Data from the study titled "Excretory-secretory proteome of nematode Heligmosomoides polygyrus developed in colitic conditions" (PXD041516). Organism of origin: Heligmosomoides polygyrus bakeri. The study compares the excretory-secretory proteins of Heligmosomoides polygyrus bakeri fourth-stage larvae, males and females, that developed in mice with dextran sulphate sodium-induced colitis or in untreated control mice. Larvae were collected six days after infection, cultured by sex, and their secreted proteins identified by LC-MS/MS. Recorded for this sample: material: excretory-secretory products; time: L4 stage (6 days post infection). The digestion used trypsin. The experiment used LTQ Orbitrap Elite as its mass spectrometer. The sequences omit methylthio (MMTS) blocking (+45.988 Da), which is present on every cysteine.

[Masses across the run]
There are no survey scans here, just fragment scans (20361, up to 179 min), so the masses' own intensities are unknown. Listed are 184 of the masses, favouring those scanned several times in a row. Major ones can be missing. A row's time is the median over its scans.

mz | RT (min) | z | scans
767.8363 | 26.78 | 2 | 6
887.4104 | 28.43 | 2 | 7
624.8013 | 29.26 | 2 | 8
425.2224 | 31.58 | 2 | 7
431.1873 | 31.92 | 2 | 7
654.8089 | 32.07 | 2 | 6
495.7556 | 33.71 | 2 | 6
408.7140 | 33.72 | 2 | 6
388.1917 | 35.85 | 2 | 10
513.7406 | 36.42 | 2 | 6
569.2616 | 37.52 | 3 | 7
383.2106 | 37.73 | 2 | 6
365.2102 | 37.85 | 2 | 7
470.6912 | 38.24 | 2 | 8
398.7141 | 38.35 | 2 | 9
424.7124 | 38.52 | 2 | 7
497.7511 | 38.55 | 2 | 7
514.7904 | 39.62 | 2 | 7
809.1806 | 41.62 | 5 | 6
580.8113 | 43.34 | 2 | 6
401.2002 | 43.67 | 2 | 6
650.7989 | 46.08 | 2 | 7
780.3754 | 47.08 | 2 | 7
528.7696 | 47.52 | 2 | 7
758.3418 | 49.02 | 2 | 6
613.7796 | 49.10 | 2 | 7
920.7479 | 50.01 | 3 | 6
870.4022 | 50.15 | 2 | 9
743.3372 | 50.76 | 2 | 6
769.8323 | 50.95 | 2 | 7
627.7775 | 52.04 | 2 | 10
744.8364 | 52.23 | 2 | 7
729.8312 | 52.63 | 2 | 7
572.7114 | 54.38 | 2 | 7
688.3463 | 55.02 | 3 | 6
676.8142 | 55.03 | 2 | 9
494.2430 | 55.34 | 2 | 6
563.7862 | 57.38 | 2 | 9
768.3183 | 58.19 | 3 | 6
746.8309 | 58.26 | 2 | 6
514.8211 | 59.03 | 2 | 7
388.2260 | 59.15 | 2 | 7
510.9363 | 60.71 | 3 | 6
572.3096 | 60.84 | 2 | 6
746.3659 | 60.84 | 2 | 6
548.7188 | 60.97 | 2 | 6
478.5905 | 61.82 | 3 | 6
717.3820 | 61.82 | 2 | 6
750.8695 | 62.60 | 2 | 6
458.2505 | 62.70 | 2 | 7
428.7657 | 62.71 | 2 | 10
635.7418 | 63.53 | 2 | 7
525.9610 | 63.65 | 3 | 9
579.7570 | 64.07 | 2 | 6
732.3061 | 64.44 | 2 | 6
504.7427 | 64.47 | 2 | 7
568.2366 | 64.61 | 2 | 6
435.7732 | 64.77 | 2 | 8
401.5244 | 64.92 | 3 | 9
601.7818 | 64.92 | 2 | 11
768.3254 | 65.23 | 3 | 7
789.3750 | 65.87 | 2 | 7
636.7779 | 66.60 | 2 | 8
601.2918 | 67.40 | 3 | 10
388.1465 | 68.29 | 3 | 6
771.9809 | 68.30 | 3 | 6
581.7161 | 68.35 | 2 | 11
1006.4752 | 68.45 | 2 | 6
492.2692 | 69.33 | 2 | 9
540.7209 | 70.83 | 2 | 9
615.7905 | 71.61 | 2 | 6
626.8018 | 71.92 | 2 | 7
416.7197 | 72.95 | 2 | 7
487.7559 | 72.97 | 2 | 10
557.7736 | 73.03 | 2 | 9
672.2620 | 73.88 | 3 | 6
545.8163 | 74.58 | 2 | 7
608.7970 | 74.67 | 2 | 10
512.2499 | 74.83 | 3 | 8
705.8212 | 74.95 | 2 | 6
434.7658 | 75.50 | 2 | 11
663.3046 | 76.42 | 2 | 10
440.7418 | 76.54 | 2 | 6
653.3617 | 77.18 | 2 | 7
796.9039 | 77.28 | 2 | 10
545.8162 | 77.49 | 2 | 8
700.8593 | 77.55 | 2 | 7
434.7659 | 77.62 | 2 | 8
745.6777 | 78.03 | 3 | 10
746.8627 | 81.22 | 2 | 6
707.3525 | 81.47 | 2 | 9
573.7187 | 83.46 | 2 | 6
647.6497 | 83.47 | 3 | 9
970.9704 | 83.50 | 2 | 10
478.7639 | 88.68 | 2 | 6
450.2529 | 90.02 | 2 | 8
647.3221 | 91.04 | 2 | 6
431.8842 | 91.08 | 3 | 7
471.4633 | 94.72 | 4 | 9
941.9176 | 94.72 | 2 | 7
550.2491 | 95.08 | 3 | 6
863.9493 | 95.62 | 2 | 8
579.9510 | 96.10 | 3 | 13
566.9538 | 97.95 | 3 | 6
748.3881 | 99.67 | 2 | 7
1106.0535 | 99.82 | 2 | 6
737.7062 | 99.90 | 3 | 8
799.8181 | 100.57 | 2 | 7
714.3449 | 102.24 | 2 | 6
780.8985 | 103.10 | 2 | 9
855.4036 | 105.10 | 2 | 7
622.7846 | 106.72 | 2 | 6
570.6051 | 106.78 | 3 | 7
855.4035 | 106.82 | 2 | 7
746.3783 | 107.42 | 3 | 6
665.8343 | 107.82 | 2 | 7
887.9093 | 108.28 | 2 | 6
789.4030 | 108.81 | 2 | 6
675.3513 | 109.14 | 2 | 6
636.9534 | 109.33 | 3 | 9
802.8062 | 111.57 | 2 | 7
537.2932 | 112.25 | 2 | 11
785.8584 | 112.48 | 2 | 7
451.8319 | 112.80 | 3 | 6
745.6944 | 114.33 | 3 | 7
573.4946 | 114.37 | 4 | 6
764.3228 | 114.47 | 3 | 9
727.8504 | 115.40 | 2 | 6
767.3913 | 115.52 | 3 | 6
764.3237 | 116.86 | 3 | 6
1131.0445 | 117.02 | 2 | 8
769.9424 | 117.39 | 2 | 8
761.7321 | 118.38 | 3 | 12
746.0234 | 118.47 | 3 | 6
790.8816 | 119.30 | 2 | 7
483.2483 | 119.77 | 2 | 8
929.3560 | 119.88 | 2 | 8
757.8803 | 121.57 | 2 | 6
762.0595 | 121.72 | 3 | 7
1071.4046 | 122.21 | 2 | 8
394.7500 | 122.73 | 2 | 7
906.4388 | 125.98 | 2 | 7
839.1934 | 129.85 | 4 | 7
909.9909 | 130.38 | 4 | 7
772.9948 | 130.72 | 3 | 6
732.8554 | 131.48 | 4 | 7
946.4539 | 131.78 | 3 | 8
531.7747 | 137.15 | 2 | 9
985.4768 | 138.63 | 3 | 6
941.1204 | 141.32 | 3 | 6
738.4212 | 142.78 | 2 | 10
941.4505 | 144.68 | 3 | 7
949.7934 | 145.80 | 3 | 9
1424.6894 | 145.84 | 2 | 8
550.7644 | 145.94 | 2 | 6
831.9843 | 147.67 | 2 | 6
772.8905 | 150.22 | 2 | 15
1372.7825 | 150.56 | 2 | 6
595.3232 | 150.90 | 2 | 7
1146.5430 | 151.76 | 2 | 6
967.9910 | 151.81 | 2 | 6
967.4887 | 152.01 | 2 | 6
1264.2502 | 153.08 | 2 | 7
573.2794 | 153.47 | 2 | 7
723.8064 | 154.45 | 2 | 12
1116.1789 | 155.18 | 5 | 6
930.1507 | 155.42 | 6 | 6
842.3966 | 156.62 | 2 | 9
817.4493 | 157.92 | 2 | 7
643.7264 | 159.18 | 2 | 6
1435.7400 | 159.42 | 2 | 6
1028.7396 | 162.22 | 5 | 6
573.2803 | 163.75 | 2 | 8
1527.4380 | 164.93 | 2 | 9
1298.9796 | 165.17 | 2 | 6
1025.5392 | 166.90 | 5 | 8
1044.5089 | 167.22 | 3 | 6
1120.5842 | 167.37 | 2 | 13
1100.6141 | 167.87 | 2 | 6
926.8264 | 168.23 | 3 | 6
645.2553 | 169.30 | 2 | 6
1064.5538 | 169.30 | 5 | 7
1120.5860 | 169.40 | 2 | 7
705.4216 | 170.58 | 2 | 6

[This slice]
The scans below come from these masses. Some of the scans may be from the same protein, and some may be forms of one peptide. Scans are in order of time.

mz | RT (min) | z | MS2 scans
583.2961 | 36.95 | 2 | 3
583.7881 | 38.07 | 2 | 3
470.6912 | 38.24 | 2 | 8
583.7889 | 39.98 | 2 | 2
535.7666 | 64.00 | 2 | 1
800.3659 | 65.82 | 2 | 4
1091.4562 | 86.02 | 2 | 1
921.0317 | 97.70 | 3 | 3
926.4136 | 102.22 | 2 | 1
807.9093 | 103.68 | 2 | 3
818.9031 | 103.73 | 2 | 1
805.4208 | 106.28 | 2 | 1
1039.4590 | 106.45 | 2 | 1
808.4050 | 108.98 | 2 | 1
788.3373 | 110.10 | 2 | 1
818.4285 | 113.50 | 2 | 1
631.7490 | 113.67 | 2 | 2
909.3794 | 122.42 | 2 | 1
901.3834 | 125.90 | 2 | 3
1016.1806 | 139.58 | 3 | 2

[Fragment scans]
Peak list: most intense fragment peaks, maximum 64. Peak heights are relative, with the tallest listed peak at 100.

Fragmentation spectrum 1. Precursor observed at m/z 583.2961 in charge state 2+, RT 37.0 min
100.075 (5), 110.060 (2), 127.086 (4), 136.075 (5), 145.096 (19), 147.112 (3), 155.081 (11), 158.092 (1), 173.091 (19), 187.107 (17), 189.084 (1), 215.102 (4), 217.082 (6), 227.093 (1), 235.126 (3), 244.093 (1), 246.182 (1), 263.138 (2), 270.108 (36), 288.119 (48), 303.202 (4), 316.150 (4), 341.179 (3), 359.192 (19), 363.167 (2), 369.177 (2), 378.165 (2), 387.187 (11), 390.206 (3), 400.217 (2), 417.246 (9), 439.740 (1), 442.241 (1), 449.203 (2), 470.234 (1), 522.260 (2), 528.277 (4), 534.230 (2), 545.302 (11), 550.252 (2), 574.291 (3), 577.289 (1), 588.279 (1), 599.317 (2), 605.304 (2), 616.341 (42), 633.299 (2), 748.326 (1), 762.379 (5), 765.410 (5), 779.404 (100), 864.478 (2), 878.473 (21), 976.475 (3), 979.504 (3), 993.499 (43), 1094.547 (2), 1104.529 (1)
Marked peaks: 136.075 [immonium Y], 145.096 [a2], 147.112 [y1], 155.081 [b2-H2O], 173.091 [b2], 187.107 [internal-DV-CO], 215.102 [internal-DV], 217.082 [internal-TD], 246.182 [y2], 263.138 [internal-VY], 270.108 [b3-H2O], 288.119 [b3], 303.202 [y3], 316.150 [internal-TDV], 359.192 [a4], 363.167 [internal-YAQ], 369.177 [b4-H2O], 378.165 [internal-DVY], 387.187 [b4], 390.206 [y7(2+)], 400.217 [y4-NH3], 417.246 [y4], 439.740 [y8(2+)], 449.203 [internal-DVYA], 528.277 [y5-NH3], 545.302 [y5], 550.252 [b5], 574.291 [precursor-H2O(2+)], 599.317 [y6-NH3], 616.341 [y6], 762.379 [y7-NH3], 779.404 [y7], 878.473 [y8], 976.475 [y9-NH3], 993.499 [y9], 1094.547 [y10]
Assignment: ATDVYAQNGVK
Assignment confidence: 0.99
Protein: Venom allergen/ancylostoma secreted protein-like 3 isoform 1 (G4XWX0)

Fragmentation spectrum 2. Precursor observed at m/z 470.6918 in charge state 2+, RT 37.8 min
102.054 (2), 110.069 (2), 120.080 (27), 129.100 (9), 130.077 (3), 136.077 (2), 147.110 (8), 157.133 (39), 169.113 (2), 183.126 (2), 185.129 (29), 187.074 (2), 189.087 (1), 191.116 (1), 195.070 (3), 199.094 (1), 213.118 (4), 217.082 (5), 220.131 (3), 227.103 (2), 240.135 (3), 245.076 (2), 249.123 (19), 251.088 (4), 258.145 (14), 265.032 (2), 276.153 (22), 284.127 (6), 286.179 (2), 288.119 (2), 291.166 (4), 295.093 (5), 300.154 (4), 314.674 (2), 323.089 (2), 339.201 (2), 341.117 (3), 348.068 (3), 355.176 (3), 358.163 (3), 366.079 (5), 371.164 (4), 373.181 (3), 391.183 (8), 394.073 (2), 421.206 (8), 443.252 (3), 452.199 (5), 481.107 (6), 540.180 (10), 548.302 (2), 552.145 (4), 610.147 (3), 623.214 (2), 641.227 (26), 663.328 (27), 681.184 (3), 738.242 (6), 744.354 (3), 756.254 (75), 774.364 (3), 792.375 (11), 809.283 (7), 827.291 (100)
Marked peaks: 102.054 [immonium E], 157.133 [a2], 185.129 [b2], 187.074 [internal-AD], 189.087 [internal-DT-CO], 217.082 [internal-DT], 245.076 [internal-DE], 258.145 [y2-H2O], 265.032 [internal-CD], 276.153 [y2], 288.119 [internal-ADT], 300.154 [b3], 348.068 [internal-DTC-H2O], 366.079 [internal-DTC], 391.183 [y3], 394.073 [internal-CDE], 481.107 [internal-DTCD], 540.180 [y4], 623.214 [y5-H2O], 641.227 [y5], 738.242 [y6-H2O], 756.254 [y6], 809.283 [y7-H2O], 827.291 [y7]
Assignment: IADTCDEK
Assignment confidence: 0.99
Protein: Venom allergen/ancylostoma secreted protein-like 3 isoform 1 (G4XWX0)

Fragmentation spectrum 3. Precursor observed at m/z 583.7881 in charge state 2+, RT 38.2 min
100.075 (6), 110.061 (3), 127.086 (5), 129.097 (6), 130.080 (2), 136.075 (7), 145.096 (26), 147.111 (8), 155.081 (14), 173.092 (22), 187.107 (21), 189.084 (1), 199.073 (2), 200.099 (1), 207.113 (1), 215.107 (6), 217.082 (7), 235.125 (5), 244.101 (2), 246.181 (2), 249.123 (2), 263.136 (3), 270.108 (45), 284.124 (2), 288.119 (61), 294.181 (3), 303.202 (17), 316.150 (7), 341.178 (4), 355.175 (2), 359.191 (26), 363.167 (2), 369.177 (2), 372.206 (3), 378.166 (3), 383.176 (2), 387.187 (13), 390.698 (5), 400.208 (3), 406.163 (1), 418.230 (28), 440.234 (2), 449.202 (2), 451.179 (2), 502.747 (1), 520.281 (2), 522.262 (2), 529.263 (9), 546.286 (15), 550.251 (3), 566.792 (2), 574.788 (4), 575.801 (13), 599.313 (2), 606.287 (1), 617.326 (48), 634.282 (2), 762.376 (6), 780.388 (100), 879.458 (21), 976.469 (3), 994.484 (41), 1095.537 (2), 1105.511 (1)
Relative to scan 1, the neutral mass is about 0.98 Da heavier. Shared peaks include that scan's b2, b3, b4, b5, y1, y2 and y3. Moved by the same mass, divided by the ion's charge: scan 1's y4 to 418.230, y5 to 546.286, y6 to 617.326, y7 to 780.388, y7(2+) to 390.698.
Marked peaks: 136.075 [immonium Y], 145.096 [a2], 147.111 [y1], 155.081 [b2-H2O], 173.092 [b2], 199.073 [internal-TD-H2O], 217.082 [internal-TD], 246.181 [y2], 270.108 [b3-H2O], 288.119 [b3], 303.202 [y3], 316.150 [internal-TDV], 359.191 [a4], 363.167 [internal-YAQ], 369.177 [b4-H2O], 378.166 [internal-DVY], 387.187 [b4], 390.698 [y7(2+)], 418.230 [y4], 440.234 [y8(2+)], 449.202 [internal-DVYA], 529.263 [y5-NH3], 546.286 [y5], 550.251 [b5], 574.788 [precursor-H2O(2+)], 617.326 [y6], 780.388 [y7], 879.458 [y8], 976.469 [y9-H2O], 994.484 [y9], 1095.537 [y10]
Assignment: ATDVYAQN(+0.98)GVK
Assignment confidence: 0.99
Protein: Venom allergen/ancylostoma secreted protein-like 3 isoform 1 (G4XWX0)

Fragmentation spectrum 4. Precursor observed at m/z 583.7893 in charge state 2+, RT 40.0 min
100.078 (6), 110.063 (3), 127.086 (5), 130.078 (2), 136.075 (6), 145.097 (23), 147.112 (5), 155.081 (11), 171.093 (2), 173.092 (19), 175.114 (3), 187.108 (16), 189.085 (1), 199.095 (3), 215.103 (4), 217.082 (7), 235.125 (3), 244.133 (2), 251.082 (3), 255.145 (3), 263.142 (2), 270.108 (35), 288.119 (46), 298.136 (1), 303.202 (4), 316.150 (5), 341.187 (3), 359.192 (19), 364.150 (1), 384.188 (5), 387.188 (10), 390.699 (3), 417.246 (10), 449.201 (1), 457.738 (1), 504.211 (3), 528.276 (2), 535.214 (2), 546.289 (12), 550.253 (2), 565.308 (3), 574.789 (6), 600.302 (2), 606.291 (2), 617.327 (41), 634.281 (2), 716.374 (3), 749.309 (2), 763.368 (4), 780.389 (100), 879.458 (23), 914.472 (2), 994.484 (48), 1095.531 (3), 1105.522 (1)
The same precursor as scan 3, but 2 min later. A modification may sit on another residue here, which would move the fragments between the two sites. Recurring here: scan 3's y3, y5, y6, y7, y7(2+), y8, y9 and y10.
Marked peaks: 136.075 [immonium Y], 145.097 [a2], 147.112 [y1], 155.081 [b2-H2O], 173.092 [b2], 187.108 [internal-DV-CO], 189.085 [internal-TD-CO], 215.103 [internal-DV], 217.082 [internal-TD], 263.142 [internal-VY], 270.108 [b3-H2O], 288.119 [b3], 303.202 [y3], 316.150 [internal-TDV], 359.192 [a4], 364.150 [internal-YAQ(+0.98)], 387.188 [b4], 390.699 [y7(2+)], 417.246 [y4], 449.201 [internal-DVYA], 546.289 [y5], 550.253 [b5], 574.789 [precursor-H2O(2+)], 600.302 [y6-NH3], 617.327 [y6], 763.368 [y7-NH3], 780.389 [y7], 879.458 [y8], 994.484 [y9], 1095.531 [y10]
Assignment: ATDVYAQ(+0.98)NGVK
Assignment confidence: 0.90
Lower-ranked matches: ATDVYAQN(+0.98)GVK (confidence 0.05)
Positional isomers that this scan does not fully resolve.
Protein: Venom allergen/ancylostoma secreted protein-like 3 isoform 1 (G4XWX0)

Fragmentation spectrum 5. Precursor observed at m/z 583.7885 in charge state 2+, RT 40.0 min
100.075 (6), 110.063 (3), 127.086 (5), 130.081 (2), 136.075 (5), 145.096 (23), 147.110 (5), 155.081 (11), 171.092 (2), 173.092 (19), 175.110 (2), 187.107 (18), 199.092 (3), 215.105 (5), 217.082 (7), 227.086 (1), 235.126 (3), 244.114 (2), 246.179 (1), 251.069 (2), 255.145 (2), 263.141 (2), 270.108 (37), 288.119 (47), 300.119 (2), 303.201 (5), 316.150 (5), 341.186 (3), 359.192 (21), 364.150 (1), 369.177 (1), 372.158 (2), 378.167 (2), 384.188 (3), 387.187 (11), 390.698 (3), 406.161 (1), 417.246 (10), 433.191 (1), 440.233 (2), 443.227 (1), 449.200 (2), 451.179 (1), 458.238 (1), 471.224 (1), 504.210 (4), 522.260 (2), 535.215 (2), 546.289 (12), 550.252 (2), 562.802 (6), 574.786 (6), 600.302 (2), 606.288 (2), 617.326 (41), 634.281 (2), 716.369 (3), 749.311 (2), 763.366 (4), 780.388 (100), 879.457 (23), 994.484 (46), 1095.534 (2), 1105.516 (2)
Same precursor as scan 3, but 2 min later. A modification may sit on another residue here, which would move the fragments between the two sites. The peaks in common include scan 3's y5, y6, y7, y7(2+), y8, y8(2+), y9 and y10.
Marked peaks: 136.075 [immonium Y], 145.096 [a2], 155.081 [b2-H2O], 173.092 [b2], 217.082 [internal-TD], 246.179 [y2], 263.141 [internal-VY], 270.108 [b3-H2O], 288.119 [b3], 303.201 [y3], 316.150 [internal-TDV], 359.192 [a4], 364.150 [internal-YAQ(+0.98)], 369.177 [b4-H2O], 378.167 [internal-DVY], 387.187 [b4], 390.698 [y7(2+)], 417.246 [y4], 440.233 [y8(2+)], 449.200 [internal-DVYA], 546.289 [y5], 550.252 [b5], 574.786 [precursor-H2O(2+)], 600.302 [y6-NH3], 617.326 [y6], 763.366 [y7-NH3], 780.388 [y7], 879.457 [y8], 994.484 [y9], 1095.534 [y10]
Assignment: ATDVYAQ(+0.98)NGVK
Assignment confidence: 0.90
Lower-ranked matches: ATDVYAQN(+0.98)GVK (confidence 0.10)
Positional isomers that this scan does not fully resolve.
Protein: Venom allergen/ancylostoma secreted protein-like 3 isoform 1 (G4XWX0)

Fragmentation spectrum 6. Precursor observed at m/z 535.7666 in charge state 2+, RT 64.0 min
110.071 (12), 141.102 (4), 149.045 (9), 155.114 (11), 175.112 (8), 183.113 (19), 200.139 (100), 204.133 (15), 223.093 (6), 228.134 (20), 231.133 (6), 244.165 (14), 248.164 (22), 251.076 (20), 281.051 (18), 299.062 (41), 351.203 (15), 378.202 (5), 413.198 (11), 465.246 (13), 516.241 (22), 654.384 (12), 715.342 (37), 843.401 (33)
Marked peaks: 200.139 [a2], 204.133 [y2], 228.134 [b2], 351.203 [y3], 413.198 [y7-H2O(2+)], 465.246 [y4], 715.342 [y6], 843.401 [y7]
Assignment: NLQSYNFGK
Assignment confidence: 0.90
Protein: Venom allergen/ancylostoma secreted protein-like 3 isoform 1 (G4XWX0)

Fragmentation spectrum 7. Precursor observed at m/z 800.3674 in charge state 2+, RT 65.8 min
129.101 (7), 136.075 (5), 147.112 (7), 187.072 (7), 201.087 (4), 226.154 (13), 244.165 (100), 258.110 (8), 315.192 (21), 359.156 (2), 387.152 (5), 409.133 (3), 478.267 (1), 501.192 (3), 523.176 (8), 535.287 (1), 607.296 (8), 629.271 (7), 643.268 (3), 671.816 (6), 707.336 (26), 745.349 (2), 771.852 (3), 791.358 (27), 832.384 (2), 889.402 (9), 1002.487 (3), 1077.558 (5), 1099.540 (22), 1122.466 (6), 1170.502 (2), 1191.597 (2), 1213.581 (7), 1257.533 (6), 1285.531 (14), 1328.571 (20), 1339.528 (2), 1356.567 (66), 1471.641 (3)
Marked peaks: -
Assignment: no peptide assigned

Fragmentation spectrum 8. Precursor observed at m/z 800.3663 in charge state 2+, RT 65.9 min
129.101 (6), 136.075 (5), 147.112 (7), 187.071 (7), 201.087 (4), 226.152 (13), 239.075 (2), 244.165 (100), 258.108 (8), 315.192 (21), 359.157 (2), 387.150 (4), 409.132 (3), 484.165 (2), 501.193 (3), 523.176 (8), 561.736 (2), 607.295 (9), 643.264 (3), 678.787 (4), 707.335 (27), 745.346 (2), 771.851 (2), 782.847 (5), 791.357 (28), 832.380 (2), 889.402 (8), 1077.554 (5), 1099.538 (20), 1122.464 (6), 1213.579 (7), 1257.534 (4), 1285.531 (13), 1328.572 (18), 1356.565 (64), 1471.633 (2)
Marked peaks: -
Assignment: not identified

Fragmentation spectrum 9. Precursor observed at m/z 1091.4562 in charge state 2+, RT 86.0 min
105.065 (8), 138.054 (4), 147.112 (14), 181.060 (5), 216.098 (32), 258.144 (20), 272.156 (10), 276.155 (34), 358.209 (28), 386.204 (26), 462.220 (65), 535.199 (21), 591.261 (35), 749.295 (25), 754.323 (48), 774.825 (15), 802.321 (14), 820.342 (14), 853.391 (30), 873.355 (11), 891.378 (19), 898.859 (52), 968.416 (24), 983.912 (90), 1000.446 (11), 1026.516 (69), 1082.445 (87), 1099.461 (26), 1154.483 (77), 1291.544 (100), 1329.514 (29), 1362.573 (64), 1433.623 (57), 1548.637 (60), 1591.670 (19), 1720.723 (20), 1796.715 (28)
Marked peaks: 147.112 [y1], 216.098 [b2], 258.144 [y2-H2O], 276.155 [y2], 358.209 [a4], 386.204 [b4], 462.220 [y4], 535.199 [b5], 591.261 [y5], 749.295 [b7], 754.323 [y6], 774.825 [y14(2+)], 802.321 [b8-H2O], 820.342 [b8], 853.391 [y7], 873.355 [b9-H2O], 891.378 [b9], 898.859 [y16(2+)], 968.416 [y8], 983.912 [y18(2+)], 1082.445 [precursor-H2O(2+)], 1099.461 [b11], 1154.483 [y10], 1291.544 [y11], 1329.514 [b13], 1362.573 [y12], 1433.623 [y13], 1548.637 [y14], 1591.670 [b15], 1796.715 [y16]
Assignment: SQGLCVDAAHADDVYEGEEK
Assignment confidence: 0.99
Protein: Venom allergen/ancylostoma secreted protein-like 3 isoform 1 (G4XWX0)

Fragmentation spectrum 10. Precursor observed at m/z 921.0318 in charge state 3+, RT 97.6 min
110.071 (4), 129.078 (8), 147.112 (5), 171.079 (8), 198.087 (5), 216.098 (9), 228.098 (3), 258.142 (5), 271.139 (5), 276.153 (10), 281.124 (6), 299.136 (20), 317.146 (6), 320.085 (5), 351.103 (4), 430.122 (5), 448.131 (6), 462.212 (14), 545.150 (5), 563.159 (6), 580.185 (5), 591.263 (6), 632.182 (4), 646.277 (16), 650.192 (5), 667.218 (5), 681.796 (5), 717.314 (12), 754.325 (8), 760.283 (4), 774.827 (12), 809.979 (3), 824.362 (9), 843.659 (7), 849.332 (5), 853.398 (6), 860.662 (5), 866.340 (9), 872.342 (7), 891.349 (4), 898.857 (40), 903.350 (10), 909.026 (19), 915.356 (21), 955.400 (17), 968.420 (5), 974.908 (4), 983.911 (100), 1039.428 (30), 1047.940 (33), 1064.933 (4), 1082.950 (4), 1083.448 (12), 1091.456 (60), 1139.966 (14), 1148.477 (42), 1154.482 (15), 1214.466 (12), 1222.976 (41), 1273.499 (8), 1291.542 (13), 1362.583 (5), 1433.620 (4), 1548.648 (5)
Relative to scan 9, the neutral mass is about 579.18 Da heavier. Shared peaks include scan 9's y10, y11, y12, y13, y14, y14(2+), y16(2+) and y18(2+).
Marked peaks: 110.071 [immonium H], 147.112 [y1], 198.087 [b3-H2O], 216.098 [b3], 258.142 [y2-H2O], 276.153 [y2], 299.136 [b4-H2O], 317.146 [b4], 448.131 [b5-H2O], 563.159 [b6-NH3], 580.185 [b6], 591.263 [y5], 646.277 [y11(2+)], 650.192 [b7-NH3], 667.218 [b7], 681.796 [y12(2+)], 717.314 [y13(2+)], 754.325 [y6], 774.827 [y14(2+)], 824.362 [y15(2+)], 849.332 [y23(3+)], 853.398 [y7], 898.857 [y16(2+)], 915.356 [precursor-NH3(3+)], 955.400 [y17(2+)], 968.420 [y8], 974.908 [y18-H2O(2+)], 983.911 [y18(2+)], 1039.428 [y19-NH3(2+)], 1047.940 [y19(2+)], 1082.950 [y20-NH3(2+)], 1083.448 [y9], 1091.456 [y20(2+)], 1139.966 [y21-NH3(2+)], 1148.477 [y21(2+)], 1154.482 [y10], 1214.466 [y22-NH3(2+)], 1222.976 [y22(2+)], 1273.499 [y23(2+)], 1291.542 [y11], 1362.583 [y12], 1433.620 [y13], 1548.648 [y14]
Assignment: AGSTCNSQGLCVDAAHADDVYEGEEK
Assignment confidence: 0.99
Protein: Venom allergen/ancylostoma secreted protein-like 3 isoform 1 (G4XWX0)

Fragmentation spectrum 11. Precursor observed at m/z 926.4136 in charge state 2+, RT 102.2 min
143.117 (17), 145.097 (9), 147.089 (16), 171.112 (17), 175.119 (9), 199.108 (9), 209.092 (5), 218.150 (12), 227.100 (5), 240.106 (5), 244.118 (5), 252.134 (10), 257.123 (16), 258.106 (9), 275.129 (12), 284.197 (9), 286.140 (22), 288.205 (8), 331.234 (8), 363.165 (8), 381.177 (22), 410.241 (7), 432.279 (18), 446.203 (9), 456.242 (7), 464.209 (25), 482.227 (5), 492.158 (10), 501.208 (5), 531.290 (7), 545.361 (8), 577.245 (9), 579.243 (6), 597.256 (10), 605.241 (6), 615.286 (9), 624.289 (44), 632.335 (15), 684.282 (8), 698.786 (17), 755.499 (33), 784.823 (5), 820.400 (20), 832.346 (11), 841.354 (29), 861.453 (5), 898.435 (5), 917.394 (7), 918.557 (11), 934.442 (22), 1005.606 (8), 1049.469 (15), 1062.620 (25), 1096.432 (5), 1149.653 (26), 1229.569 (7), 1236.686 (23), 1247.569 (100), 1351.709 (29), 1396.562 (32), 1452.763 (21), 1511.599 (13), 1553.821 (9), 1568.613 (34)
Marked peaks: 143.117 [a2], 171.112 [b2], 175.119 [y1], 199.108 [internal-PT], 284.197 [b3], 286.140 [internal-IGD], 288.205 [y2], 456.242 [b5], 531.290 [y4], 577.245 [a6], 605.241 [b6], 615.286 [y11-H2O(2+)], 624.289 [y11(2+)], 632.335 [y5], 684.282 [b7-H2O], 698.786 [y12(2+)], 820.400 [y7], 832.346 [y15-H2O(2+)], 841.354 [y15(2+)], 917.394 [precursor-H2O(2+)], 934.442 [y8], 1049.469 [y9], 1229.569 [y11-H2O], 1247.569 [y11], 1396.562 [y12], 1511.599 [y13], 1568.613 [y14]
Assignment: GIIGDCPTDNGMTNEIR
Assignment confidence: 0.90
Protein: Venom allergen/ancylostoma secreted protein-like 3 isoform 1 (G4XWX0)

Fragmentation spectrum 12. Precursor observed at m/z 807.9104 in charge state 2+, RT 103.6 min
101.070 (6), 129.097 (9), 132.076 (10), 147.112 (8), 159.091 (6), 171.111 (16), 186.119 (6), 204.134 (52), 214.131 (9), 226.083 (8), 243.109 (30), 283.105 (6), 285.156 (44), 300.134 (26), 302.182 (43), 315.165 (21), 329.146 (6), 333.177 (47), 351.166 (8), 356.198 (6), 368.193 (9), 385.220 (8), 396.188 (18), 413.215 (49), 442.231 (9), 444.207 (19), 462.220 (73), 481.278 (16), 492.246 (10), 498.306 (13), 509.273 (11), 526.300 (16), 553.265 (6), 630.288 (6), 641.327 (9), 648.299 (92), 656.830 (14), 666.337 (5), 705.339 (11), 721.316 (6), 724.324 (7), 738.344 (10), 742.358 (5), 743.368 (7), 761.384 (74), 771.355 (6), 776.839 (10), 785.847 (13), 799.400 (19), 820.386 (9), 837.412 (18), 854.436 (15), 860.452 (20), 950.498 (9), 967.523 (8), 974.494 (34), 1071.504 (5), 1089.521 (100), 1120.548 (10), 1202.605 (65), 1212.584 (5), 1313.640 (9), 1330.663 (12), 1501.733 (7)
Marked peaks: 101.070 [immonium Q], 147.112 [y1], 159.091 [immonium W], 171.111 [b2], 204.134 [y2], 243.109 [internal-NQ], 285.156 [b3], 315.165 [y3-H2O], 329.146 [internal-DNV], 333.177 [y3], 385.220 [a4], 396.188 [b4-NH3], 413.215 [b4], 442.231 [internal-LDNV], 444.207 [y4-H2O], 462.220 [y4], 498.306 [a5], 509.273 [b5-NH3], 526.300 [b5], 630.288 [y5-H2O], 641.327 [b6], 648.299 [y5], 656.830 [y11-H2O(2+)], 738.344 [b7-NH3], 742.358 [y13-H2O(2+)], 743.368 [y6-H2O], 761.384 [y6], 799.400 [precursor-NH3(2+)], 837.412 [b8-NH3], 854.436 [b8], 860.452 [y7], 950.498 [b9-NH3], 967.523 [b9], 974.494 [y8], 1071.504 [y9-H2O], 1089.521 [y9], 1202.605 [y10], 1313.640 [y11-NH3], 1330.663 [y11], 1501.733 [y13]
Assignment: LGNQLDNVLWEEGK
Assignment confidence: 0.99
Protein: Venom allergen/ancylostoma secreted protein-like 3 isoform 1 (G4XWX0)

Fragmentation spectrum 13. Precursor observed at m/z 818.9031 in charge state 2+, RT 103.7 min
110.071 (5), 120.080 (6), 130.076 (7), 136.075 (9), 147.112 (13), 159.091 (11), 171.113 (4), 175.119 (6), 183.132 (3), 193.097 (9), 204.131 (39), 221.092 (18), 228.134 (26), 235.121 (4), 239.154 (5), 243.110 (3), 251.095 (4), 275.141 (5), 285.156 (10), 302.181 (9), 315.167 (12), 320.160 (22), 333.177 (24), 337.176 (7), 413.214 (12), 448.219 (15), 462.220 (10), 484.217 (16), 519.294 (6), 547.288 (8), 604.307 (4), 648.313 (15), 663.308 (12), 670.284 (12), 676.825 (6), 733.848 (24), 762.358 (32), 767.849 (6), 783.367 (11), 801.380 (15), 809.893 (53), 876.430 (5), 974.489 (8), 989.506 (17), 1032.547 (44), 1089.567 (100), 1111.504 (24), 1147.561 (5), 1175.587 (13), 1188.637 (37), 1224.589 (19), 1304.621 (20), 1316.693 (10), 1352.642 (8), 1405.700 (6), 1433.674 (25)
Relative to scan 12, the neutral mass is about 21.99 Da heavier. Recurring here: scan 12's b2, b3, b4, y1, y2, y3, y4 and y8. Moved by the same mass: that scan's b6 to 663.308, b8 to 876.430, b9 to 989.506, y9 to 1111.504, y10 to 1224.589.
Marked peaks: 147.112 [y1], 159.091 [immonium W], 171.113 [b2], 204.131 [y2], 243.110 [internal-NQ], 285.156 [b3], 315.167 [y3-H2O], 333.177 [y3], 413.214 [b4], 462.220 [y4], 663.308 [b6], 676.825 [y11(2+)], 733.848 [y12(2+)], 762.358 [y13(2+)], 809.893 [precursor-H2O(2+)], 876.430 [b8], 974.489 [y8], 989.506 [b9], 1111.504 [y9], 1175.587 [b10], 1224.589 [y10], 1304.621 [b11], 1352.642 [y11], 1433.674 [b12]
Assignment: LGNQLDNVLWEEGK plus a sodium ion in place of a proton (+21.982 Da), site not determined
Assignment confidence: 0.90
Protein: Venom allergen/ancylostoma secreted protein-like 3 isoform 1 (G4XWX0)

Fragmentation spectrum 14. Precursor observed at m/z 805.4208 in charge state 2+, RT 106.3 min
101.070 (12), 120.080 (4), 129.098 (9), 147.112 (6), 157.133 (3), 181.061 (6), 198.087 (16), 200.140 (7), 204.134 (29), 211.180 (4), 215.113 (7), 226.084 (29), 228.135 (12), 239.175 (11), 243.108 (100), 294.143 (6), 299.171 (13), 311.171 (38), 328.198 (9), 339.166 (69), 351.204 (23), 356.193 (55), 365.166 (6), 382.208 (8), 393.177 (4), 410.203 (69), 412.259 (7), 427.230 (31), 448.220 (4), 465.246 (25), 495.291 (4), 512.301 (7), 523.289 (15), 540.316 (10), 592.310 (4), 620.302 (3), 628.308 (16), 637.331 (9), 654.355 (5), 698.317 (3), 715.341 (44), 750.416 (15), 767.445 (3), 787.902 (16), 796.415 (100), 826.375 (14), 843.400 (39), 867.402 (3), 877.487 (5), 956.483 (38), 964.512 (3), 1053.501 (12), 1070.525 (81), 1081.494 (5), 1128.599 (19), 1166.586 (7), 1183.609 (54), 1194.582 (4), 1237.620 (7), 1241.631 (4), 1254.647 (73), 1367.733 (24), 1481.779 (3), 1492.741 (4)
Relative to scan 6, the neutral mass is about 539.31 Da heavier. Recurring here: that scan's y2, y3, y4, y6 and y7. Shifted by that mass: scan 6's b2 to 767.445 (b7 here).
Marked peaks: 101.070 [a1], 120.080 [immonium F], 147.112 [y1], 200.140 [internal-NI-CO], 204.134 [y2], 215.113 [a2], 226.084 [b2-NH3], 228.135 [internal-NI], 243.108 [b2], 299.171 [internal-NIA], 328.198 [a3], 339.166 [b3-NH3], 351.204 [y3], 356.193 [b3], 410.203 [b4-NH3], 427.230 [b4], 448.220 [y4-NH3], 465.246 [y4], 523.289 [b5-NH3], 540.316 [b5], 592.310 [y10(2+)], 628.308 [y5], 637.331 [b6-NH3], 654.355 [b6], 698.317 [y6-NH3], 715.341 [y6], 750.416 [b7-NH3], 767.445 [b7], 796.415 [precursor-H2O(2+)], 826.375 [y7-NH3], 843.400 [y7], 877.487 [b8-H2O], 956.483 [y8], 964.512 [b9-H2O], 1053.501 [y9-NH3], 1070.525 [y9], 1166.586 [y10-NH3], 1183.609 [y10], 1237.620 [y11-NH3], 1241.631 [b11-H2O], 1254.647 [y11], 1367.733 [y12], 1481.779 [y13]
Assignment: QNIALNLQSYNFGK
Assignment confidence: 0.99
Protein: Venom allergen/ancylostoma secreted protein-like 3 isoform 1 (G4XWX0)

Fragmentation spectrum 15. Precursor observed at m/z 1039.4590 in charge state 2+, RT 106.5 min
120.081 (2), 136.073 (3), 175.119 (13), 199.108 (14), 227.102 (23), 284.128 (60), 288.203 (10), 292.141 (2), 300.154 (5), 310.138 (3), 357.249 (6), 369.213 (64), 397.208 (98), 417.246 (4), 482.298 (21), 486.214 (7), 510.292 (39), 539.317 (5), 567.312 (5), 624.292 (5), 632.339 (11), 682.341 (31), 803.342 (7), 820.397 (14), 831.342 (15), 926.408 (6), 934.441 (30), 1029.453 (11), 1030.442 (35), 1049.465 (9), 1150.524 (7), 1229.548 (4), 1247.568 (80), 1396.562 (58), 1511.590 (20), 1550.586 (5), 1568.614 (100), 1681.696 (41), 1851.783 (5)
Compared with scan 11, the neutral mass is about 226.09 Da heavier. Recurring here: that scan's y7, y8, y9, y11, y11(2+), y12, y13 and y14. Shifted by that mass: scan 11's b2 to 397.208 (b4 here), b3 to 510.292 (b5 here), b5 to 682.341 (b7 here), b6 to 831.342 (b8 here).
Marked peaks: 175.119 [y1], 199.108 [a2], 227.102 [b2], 284.128 [b3], 288.203 [y2], 300.154 [internal-EGI], 369.213 [a4], 397.208 [b4], 417.246 [y3], 482.298 [a5], 510.292 [b5], 539.317 [a6], 567.312 [b6], 624.292 [y11(2+)], 632.339 [y5], 682.341 [b7], 803.342 [a8], 820.397 [y7], 831.342 [b8], 926.408 [y17(2+)], 934.441 [y8], 1030.442 [precursor-H2O(2+)], 1049.465 [y9], 1150.524 [y10], 1229.548 [y11-H2O], 1247.568 [y11], 1396.562 [y12], 1511.590 [y13], 1550.586 [y14-H2O], 1568.614 [y14], 1681.696 [y15], 1851.783 [y17]
Assignment: PEGIIGDCPTDNGMTNEIR
Assignment confidence: 0.90
Protein: Venom allergen/ancylostoma secreted protein-like 3 isoform 1 (G4XWX0)

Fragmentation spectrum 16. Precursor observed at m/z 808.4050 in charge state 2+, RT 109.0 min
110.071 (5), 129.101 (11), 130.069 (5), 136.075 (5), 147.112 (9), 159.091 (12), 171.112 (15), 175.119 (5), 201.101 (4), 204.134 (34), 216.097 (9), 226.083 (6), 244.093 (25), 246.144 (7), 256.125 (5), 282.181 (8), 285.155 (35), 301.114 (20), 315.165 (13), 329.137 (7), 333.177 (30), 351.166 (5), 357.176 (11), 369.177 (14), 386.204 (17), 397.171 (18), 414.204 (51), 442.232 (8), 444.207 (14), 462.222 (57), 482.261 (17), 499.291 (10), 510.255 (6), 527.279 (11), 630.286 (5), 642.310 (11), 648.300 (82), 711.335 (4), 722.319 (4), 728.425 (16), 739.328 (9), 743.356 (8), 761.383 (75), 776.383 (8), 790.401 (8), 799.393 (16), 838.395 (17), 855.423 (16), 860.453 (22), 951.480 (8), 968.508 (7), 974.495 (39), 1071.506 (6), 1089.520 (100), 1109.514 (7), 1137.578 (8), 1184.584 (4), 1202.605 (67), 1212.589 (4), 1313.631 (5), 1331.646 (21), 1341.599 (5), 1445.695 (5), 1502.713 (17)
Against scan 12, the neutral mass is about 0.99 Da heavier. Shared peaks include that scan's y3, y4, y5, y6, y7, y8, y9 and y10. Shifted by that mass: scan 12's b4 to 414.204, b5 to 527.279, b6 to 642.310, b8 to 855.423, b9 to 968.508.
Marked peaks: 147.112 [y1], 159.091 [immonium W], 171.112 [b2], 204.134 [y2], 216.097 [internal-NQ(+0.98)-CO], 244.093 [internal-NQ(+0.98)], 285.155 [b3], 301.114 [internal-GNQ(+0.98)], 315.165 [y3-H2O], 333.177 [y3], 357.176 [internal-NQ(+0.98)L], 386.204 [a4], 397.171 [b4-NH3], 414.204 [b4], 442.232 [internal-LDNV], 444.207 [y4-H2O], 462.222 [y4], 499.291 [a5], 510.255 [b5-NH3], 527.279 [b5], 630.286 [y5-H2O], 642.310 [b6], 648.300 [y5], 739.328 [b7-NH3], 743.356 [y13-NH3(2+)], 761.383 [y6], 799.393 [precursor-H2O(2+)], 838.395 [b8-NH3], 855.423 [b8], 860.453 [y7], 951.480 [b9-NH3], 968.508 [b9], 974.495 [y8], 1071.506 [y9-H2O], 1089.520 [y9], 1184.584 [y10-H2O], 1202.605 [y10], 1313.631 [y11-H2O], 1331.646 [y11], 1445.695 [y12], 1502.713 [y13]
Assignment: LGNQ(+0.98)LDNVLWEEGK
Assignment confidence: 0.99
Protein: Venom allergen/ancylostoma secreted protein-like 3 isoform 1 (G4XWX0)

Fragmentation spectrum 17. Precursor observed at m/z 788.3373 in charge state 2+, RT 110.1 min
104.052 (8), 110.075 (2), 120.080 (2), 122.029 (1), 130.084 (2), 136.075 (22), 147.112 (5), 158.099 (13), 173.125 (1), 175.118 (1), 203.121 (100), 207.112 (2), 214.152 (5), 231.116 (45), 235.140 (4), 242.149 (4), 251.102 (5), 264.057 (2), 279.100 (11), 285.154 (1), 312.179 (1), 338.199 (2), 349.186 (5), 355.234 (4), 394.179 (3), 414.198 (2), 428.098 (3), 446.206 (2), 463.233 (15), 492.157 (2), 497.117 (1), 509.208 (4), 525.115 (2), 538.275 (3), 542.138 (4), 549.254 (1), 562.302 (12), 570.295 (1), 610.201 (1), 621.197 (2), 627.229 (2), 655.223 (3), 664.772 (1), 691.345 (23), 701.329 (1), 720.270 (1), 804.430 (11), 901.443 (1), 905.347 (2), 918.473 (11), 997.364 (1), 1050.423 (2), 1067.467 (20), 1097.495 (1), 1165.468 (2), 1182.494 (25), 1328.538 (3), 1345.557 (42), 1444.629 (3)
Marked peaks: 104.052 [immonium M], 130.084 [y1-NH3], 136.075 [immonium Y], 147.112 [y1], 203.121 [a2], 231.116 [b2], 251.102 [internal-YD-CO], 279.100 [internal-YD], 285.154 [internal-VNA], 349.186 [y3], 394.179 [b3], 414.198 [internal-EVNA], 446.206 [y4-NH3], 463.233 [y4], 492.157 [internal-DCNI], 509.208 [b4], 542.138 [internal-YDCN], 562.302 [y5], 664.772 [y11-NH3(2+)], 691.345 [y6], 804.430 [y7], 901.443 [y8-NH3], 918.473 [y8], 1067.467 [y9], 1165.468 [y10-NH3], 1182.494 [y10], 1328.538 [y11-NH3], 1345.557 [y11], 1444.629 [y12]
Assignment: MVYDCNIEVNAMK
Assignment confidence: 0.99
Protein: Venom allergen/ancylostoma secreted protein-like 3 isoform 1 (G4XWX0)

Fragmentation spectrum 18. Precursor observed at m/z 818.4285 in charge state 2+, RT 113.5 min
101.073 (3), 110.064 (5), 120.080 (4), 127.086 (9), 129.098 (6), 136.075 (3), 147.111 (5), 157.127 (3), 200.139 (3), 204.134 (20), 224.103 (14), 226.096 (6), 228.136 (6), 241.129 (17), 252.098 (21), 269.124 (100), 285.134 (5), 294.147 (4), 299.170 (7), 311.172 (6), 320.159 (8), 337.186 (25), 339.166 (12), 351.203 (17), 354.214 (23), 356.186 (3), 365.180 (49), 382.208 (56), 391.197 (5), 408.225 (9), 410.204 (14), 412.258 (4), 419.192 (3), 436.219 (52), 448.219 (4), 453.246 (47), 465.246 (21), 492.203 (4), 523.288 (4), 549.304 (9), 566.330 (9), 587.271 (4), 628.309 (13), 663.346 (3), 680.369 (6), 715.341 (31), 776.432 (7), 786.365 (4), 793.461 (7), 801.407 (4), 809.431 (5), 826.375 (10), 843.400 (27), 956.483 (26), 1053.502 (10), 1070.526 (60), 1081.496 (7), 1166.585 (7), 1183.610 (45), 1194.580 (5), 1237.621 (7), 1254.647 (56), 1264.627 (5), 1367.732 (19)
Compared with scan 14, this peptide measures about 26.02 Da heavier. The peaks in common include scan 14's y5, y6, y7, y8, y9, y10, y11 and y12. Moved by the same mass: scan 14's b2 to 269.124, b3 to 382.208, b4 to 453.246, b5 to 566.330, b6 to 680.369.
Marked peaks: 120.080 [immonium F], 127.086 [a1], 136.075 [immonium Y], 147.111 [y1], 200.139 [internal-NI-CO], 204.134 [y2], 228.136 [internal-NI], 241.129 [a2], 252.098 [b2-NH3], 269.124 [b2], 299.170 [internal-NIA], 351.203 [y3], 354.214 [a3], 365.180 [b3-NH3], 382.208 [b3], 412.258 [internal-NIAL], 436.219 [b4-NH3], 448.219 [y4-NH3], 453.246 [b4], 465.246 [y4], 549.304 [b5-NH3], 566.330 [b5], 628.309 [y5], 663.346 [b6-NH3], 680.369 [b6], 715.341 [y6], 776.432 [b7-NH3], 793.461 [b7], 826.375 [y7-NH3], 843.400 [y7], 956.483 [y8], 1053.502 [y9-NH3], 1070.526 [y9], 1166.585 [y10-NH3], 1183.610 [y10], 1237.621 [y11-NH3], 1254.647 [y11], 1367.732 [y12]
Assignment: (+26.02)-QNIALNLQSYNFGK
Assignment confidence: 0.85
Protein: Venom allergen/ancylostoma secreted protein-like 3 isoform 1 (G4XWX0)

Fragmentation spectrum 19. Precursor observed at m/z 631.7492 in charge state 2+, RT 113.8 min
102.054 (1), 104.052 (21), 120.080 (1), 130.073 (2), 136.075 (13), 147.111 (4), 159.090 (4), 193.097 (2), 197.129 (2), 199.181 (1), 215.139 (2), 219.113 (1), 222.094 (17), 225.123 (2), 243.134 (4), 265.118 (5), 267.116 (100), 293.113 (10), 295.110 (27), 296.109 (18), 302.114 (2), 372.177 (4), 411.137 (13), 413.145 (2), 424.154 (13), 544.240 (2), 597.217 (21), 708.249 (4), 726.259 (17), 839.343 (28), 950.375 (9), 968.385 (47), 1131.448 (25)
Marked peaks: 102.054 [immonium E], 104.052 [immonium M], 136.075 [immonium Y], 147.111 [y1], 159.090 [immonium W], 215.139 [internal-EL-CO], 225.123 [internal-EL-H2O], 243.134 [internal-EL], 265.118 [internal-YE-CO], 267.116 [a2], 293.113 [internal-YE], 295.110 [b2], 296.109 [y2], 302.114 [internal-WD], 372.177 [internal-ELE], 411.137 [y3], 424.154 [b3], 544.240 [internal-LEWD], 597.217 [y4], 708.249 [y5-H2O], 726.259 [y5], 839.343 [y6], 950.375 [y7-H2O], 968.385 [y7], 1131.448 [y8]
Assignment: MYELEWDCK
Assignment confidence: 0.99
Protein: Venom allergen/ancylostoma secreted protein-like 3 isoform 1 (G4XWX0)

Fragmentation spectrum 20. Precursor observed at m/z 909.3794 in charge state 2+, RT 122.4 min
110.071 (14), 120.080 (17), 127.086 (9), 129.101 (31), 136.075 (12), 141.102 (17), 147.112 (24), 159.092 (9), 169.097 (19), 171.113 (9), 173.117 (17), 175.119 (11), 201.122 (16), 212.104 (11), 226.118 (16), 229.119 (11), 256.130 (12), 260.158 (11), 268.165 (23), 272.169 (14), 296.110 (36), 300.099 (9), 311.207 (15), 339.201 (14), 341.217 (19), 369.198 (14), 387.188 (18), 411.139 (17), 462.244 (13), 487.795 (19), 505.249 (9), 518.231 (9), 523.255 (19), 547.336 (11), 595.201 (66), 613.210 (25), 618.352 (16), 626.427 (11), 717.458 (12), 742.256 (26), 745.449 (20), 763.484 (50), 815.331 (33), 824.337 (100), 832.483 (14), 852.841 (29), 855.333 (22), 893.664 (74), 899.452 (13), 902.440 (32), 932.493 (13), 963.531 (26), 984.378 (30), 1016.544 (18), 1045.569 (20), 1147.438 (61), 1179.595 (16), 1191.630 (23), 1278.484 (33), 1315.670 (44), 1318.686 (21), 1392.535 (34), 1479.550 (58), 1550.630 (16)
Compared with scan 19, this peptide measures about 555.26 Da heavier. The peaks in common include scan 19's y1, y2 and y3.
Marked peaks: 129.101 [y1-H2O], 136.075 [immonium Y], 141.102 [internal-PA-CO], 147.112 [y1], 159.092 [immonium W], 169.097 [internal-PA], 171.113 [b2], 226.118 [internal-GPA], 256.130 [internal-PAS], 268.165 [b3], 296.110 [y2], 311.207 [a4], 339.201 [b4], 411.139 [y3], 523.255 [b6-NH3], 595.201 [y4-H2O], 613.210 [y4], 742.256 [y5], 815.331 [y13-H2O(2+)], 824.337 [y13(2+)], 852.841 [y14(2+)], 855.333 [y6], 984.378 [y7], 1147.438 [y8], 1278.484 [y9], 1392.535 [y10], 1479.550 [y11]
Assignment: LGPASNMYELEW(+15.99)DCK
Assignment confidence: 0.90
Protein: Venom allergen/ancylostoma secreted protein-like 3 isoform 1 (G4XWX0)

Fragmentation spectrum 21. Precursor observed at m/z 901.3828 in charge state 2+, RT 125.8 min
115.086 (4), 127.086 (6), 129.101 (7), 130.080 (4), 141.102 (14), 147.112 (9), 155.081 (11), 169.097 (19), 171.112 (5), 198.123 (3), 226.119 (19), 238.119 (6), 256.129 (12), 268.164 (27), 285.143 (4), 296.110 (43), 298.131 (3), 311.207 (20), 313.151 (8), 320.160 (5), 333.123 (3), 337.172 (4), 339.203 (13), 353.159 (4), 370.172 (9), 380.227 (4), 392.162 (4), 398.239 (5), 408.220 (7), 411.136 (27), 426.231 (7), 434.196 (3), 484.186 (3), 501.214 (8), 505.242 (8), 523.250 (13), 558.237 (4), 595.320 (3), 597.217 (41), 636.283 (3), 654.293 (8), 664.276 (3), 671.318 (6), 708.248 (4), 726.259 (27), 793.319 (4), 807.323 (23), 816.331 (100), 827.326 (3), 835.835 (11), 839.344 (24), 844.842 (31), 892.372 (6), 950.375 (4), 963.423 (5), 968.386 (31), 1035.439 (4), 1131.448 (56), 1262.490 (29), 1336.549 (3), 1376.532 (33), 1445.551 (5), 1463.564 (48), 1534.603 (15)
Against scan 20, the neutral mass is about 15.99 Da lighter. Recurring here: scan 20's b2, b3, b4, y1, y2 and y3. Shifted by that mass: scan 20's y4 to 597.217, y5 to 726.259, y6 to 839.344, y7 to 968.386, y8 to 1131.448.
Marked peaks: 127.086 [internal-GP-CO], 129.101 [y1-H2O], 141.102 [internal-PA-CO], 147.112 [y1], 155.081 [internal-GP], 169.097 [internal-PA], 171.112 [b2], 226.119 [internal-GPA], 238.119 [internal-PAS-H2O], 256.129 [internal-PAS], 268.164 [b3], 296.110 [y2], 311.207 [a4], 313.151 [internal-GPAS], 333.123 [internal-SNM], 339.203 [b4], 370.172 [internal-PASN], 398.239 [a5], 408.220 [b5-H2O], 411.136 [y3], 426.231 [b5], 501.214 [internal-PASNM], 523.250 [b6-NH3], 597.217 [y4], 654.293 [b7-NH3], 664.276 [internal-PASNMY], 671.318 [b7], 708.248 [y5-H2O], 726.259 [y5], 807.323 [y13-H2O(2+)], 816.331 [y13(2+)], 835.835 [y14-H2O(2+)], 839.344 [y6], 844.842 [y14(2+)], 892.372 [precursor-H2O(2+)], 950.375 [y7-H2O], 963.423 [b9], 968.386 [y7], 1131.448 [y8], 1262.490 [y9], 1376.532 [y10], 1445.551 [y11-H2O], 1463.564 [y11], 1534.603 [y12]
Assignment: LGPASNMYELEWDCK
Assignment confidence: 0.99
Protein: Venom allergen/ancylostoma secreted protein-like 3 isoform 1 (G4XWX0)

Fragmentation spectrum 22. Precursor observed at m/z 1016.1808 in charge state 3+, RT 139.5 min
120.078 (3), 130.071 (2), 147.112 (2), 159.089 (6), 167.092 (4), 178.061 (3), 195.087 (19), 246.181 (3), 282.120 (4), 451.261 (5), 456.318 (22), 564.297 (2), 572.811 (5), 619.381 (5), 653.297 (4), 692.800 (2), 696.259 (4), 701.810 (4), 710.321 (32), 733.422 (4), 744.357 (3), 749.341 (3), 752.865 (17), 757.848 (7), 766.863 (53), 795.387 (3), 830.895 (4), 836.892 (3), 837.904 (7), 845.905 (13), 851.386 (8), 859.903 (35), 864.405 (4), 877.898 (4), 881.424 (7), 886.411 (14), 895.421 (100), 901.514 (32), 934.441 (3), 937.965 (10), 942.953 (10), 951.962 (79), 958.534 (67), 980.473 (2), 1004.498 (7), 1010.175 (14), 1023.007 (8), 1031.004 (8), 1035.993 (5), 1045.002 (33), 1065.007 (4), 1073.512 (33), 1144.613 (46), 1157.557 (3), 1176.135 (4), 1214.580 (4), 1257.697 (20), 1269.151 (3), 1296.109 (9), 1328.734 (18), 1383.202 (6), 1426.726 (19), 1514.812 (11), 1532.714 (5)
Marked peaks: 147.112 [y1], 159.089 [immonium W], 167.092 [a2], 195.087 [b2], 246.181 [y2], 282.120 [b3], 451.261 [y8(2+)], 456.318 [y4], 564.297 [y10-NH3(2+)], 572.811 [y10(2+)], 619.381 [y5], 653.297 [b13(2+)], 701.810 [b14-NH3(2+)], 710.321 [b14(2+)], 733.422 [y6], 766.863 [b15(2+)], 851.386 [b16-NH3(2+)], 859.903 [b16(2+)], 886.411 [b17-H2O(2+)], 895.421 [b17(2+)], 901.514 [y8], 942.953 [b18-H2O(2+)], 951.962 [b18(2+)], 958.534 [y9], 1010.175 [precursor-H2O(3+)], 1035.993 [b19-H2O(2+)], 1045.002 [b19(2+)], 1065.007 [b20-NH3(2+)], 1073.512 [b20(2+)], 1144.613 [y10], 1157.557 [b22(2+)], 1176.135 [y21(2+)], 1214.580 [b23(2+)], 1257.697 [y11], 1296.109 [b24(2+)], 1328.734 [y12], 1383.202 [y25(2+)], 1426.726 [y26(2+)], 1514.812 [y13], 1532.714 [b15]
Assignment: GHSNNADRPGLGENIWALWGPANYPLVK
Assignment confidence: 0.99
Protein: Venom allergen/ancylostoma secreted protein-like 3 isoform 1 (G4XWX0)

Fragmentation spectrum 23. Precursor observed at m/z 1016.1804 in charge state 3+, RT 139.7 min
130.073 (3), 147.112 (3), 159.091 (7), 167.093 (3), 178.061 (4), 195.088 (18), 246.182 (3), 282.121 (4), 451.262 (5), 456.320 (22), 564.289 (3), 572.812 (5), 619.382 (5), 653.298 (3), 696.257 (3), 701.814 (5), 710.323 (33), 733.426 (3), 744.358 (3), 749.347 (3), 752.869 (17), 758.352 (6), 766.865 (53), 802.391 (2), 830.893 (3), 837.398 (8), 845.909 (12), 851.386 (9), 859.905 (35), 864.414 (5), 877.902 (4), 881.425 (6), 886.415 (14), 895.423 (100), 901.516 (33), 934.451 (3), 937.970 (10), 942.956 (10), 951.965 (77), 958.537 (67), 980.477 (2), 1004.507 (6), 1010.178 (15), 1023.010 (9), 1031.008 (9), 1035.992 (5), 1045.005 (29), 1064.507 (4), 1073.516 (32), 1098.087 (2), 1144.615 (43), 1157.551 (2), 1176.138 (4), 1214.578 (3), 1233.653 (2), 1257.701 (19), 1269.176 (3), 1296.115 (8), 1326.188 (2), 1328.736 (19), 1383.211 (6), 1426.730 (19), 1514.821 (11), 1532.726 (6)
Same precursor as scan 22 and at about the same time. Shared peaks include scan 22's y10, y10(2+), y11, y12, y13, y21(2+), y25(2+) and y26(2+).
Marked peaks: 147.112 [y1], 159.091 [immonium W], 167.093 [a2], 195.088 [b2], 246.182 [y2], 282.121 [b3], 451.262 [y8(2+)], 456.320 [y4], 572.812 [y10(2+)], 619.382 [y5], 653.298 [b13(2+)], 701.814 [b14-NH3(2+)], 710.323 [b14(2+)], 733.426 [y6], 758.352 [b15-NH3(2+)], 766.865 [b15(2+)], 851.386 [b16-NH3(2+)], 859.905 [b16(2+)], 886.415 [b17-H2O(2+)], 895.423 [b17(2+)], 901.516 [y8], 942.956 [b18-H2O(2+)], 951.965 [b18(2+)], 958.537 [y9], 1010.178 [precursor-H2O(3+)], 1035.992 [b19-H2O(2+)], 1045.005 [b19(2+)], 1064.507 [b20-H2O(2+)], 1073.516 [b20(2+)], 1098.087 [y20(2+)], 1144.615 [y10], 1157.551 [b22(2+)], 1176.138 [y21(2+)], 1214.578 [b23(2+)], 1233.653 [y22(2+)], 1257.701 [y11], 1269.176 [y23(2+)], 1296.115 [b24(2+)], 1326.188 [y24(2+)], 1328.736 [y12], 1383.211 [y25(2+)], 1426.730 [y26(2+)], 1514.821 [y13], 1532.726 [b15]
Assignment: GHSNNADRPGLGENIWALWGPANYPLVK
Assignment confidence: 0.99
Protein: Venom allergen/ancylostoma secreted protein-like 3 isoform 1 (G4XWX0)

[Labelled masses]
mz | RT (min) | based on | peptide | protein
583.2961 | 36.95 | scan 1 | ATDVYAQNGVK | Venom allergen/ancylostoma secreted protein-like 3 isoform 1 (G4XWX0)
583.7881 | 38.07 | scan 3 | ATDVYAQN(+0.98)GVK | Venom allergen/ancylostoma secreted protein-like 3 isoform 1 (G4XWX0)
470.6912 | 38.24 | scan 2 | IADTCDEK | Venom allergen/ancylostoma secreted protein-like 3 isoform 1 (G4XWX0)
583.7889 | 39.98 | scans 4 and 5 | ATDVYAQ(+0.98)NGVK (site uncertain) | Venom allergen/ancylostoma secreted protein-like 3 isoform 1 (G4XWX0)
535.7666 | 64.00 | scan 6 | NLQSYNFGK | Venom allergen/ancylostoma secreted protein-like 3 isoform 1 (G4XWX0)
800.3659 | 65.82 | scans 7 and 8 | not assigned | -
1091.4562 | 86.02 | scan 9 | SQGLCVDAAHADDVYEGEEK | Venom allergen/ancylostoma secreted protein-like 3 isoform 1 (G4XWX0)
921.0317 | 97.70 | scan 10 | AGSTCNSQGLCVDAAHADDVYEGEEK | Venom allergen/ancylostoma secreted protein-like 3 isoform 1 (G4XWX0)
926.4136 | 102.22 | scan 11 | GIIGDCPTDNGMTNEIR | Venom allergen/ancylostoma secreted protein-like 3 isoform 1 (G4XWX0)
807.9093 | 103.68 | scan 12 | LGNQLDNVLWEEGK | Venom allergen/ancylostoma secreted protein-like 3 isoform 1 (G4XWX0)
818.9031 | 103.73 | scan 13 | LGNQLDNVLWEEGK and a sodium ion in place of a proton (+21.982 Da), position not fixed by the fragments | Venom allergen/ancylostoma secreted protein-like 3 isoform 1 (G4XWX0)
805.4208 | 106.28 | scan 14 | QNIALNLQSYNFGK | Venom allergen/ancylostoma secreted protein-like 3 isoform 1 (G4XWX0)
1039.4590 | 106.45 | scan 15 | PEGIIGDCPTDNGMTNEIR | Venom allergen/ancylostoma secreted protein-like 3 isoform 1 (G4XWX0)
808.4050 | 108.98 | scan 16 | LGNQ(+0.98)LDNVLWEEGK | Venom allergen/ancylostoma secreted protein-like 3 isoform 1 (G4XWX0)
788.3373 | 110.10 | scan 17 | MVYDCNIEVNAMK | Venom allergen/ancylostoma secreted protein-like 3 isoform 1 (G4XWX0)
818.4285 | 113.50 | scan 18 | (+26.02)-QNIALNLQSYNFGK | Venom allergen/ancylostoma secreted protein-like 3 isoform 1 (G4XWX0)
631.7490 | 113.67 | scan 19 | MYELEWDCK | Venom allergen/ancylostoma secreted protein-like 3 isoform 1 (G4XWX0)
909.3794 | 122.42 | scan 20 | LGPASNMYELEW(+15.99)DCK | Venom allergen/ancylostoma secreted protein-like 3 isoform 1 (G4XWX0)
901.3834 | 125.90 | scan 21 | LGPASNMYELEWDCK | Venom allergen/ancylostoma secreted protein-like 3 isoform 1 (G4XWX0)
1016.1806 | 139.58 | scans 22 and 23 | GHSNNADRPGLGENIWALWGPANYPLVK | Venom allergen/ancylostoma secreted protein-like 3 isoform 1 (G4XWX0)

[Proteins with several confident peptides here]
- Scans 1, 2, 3, 4, 5, 6, 9, 10, 11, 12, 13, 14, 15, 16, 17, 18, 19, 20, 21, 22 and 23: 13 peptides of Venom allergen/ancylostoma secreted protein-like 3 isoform 1 (G4XWX0). These scans cover residues 48-61, 64-78, 86-104, 179-192, 204-229, 243-261, 300-312 and 320-347 of its 469 residues.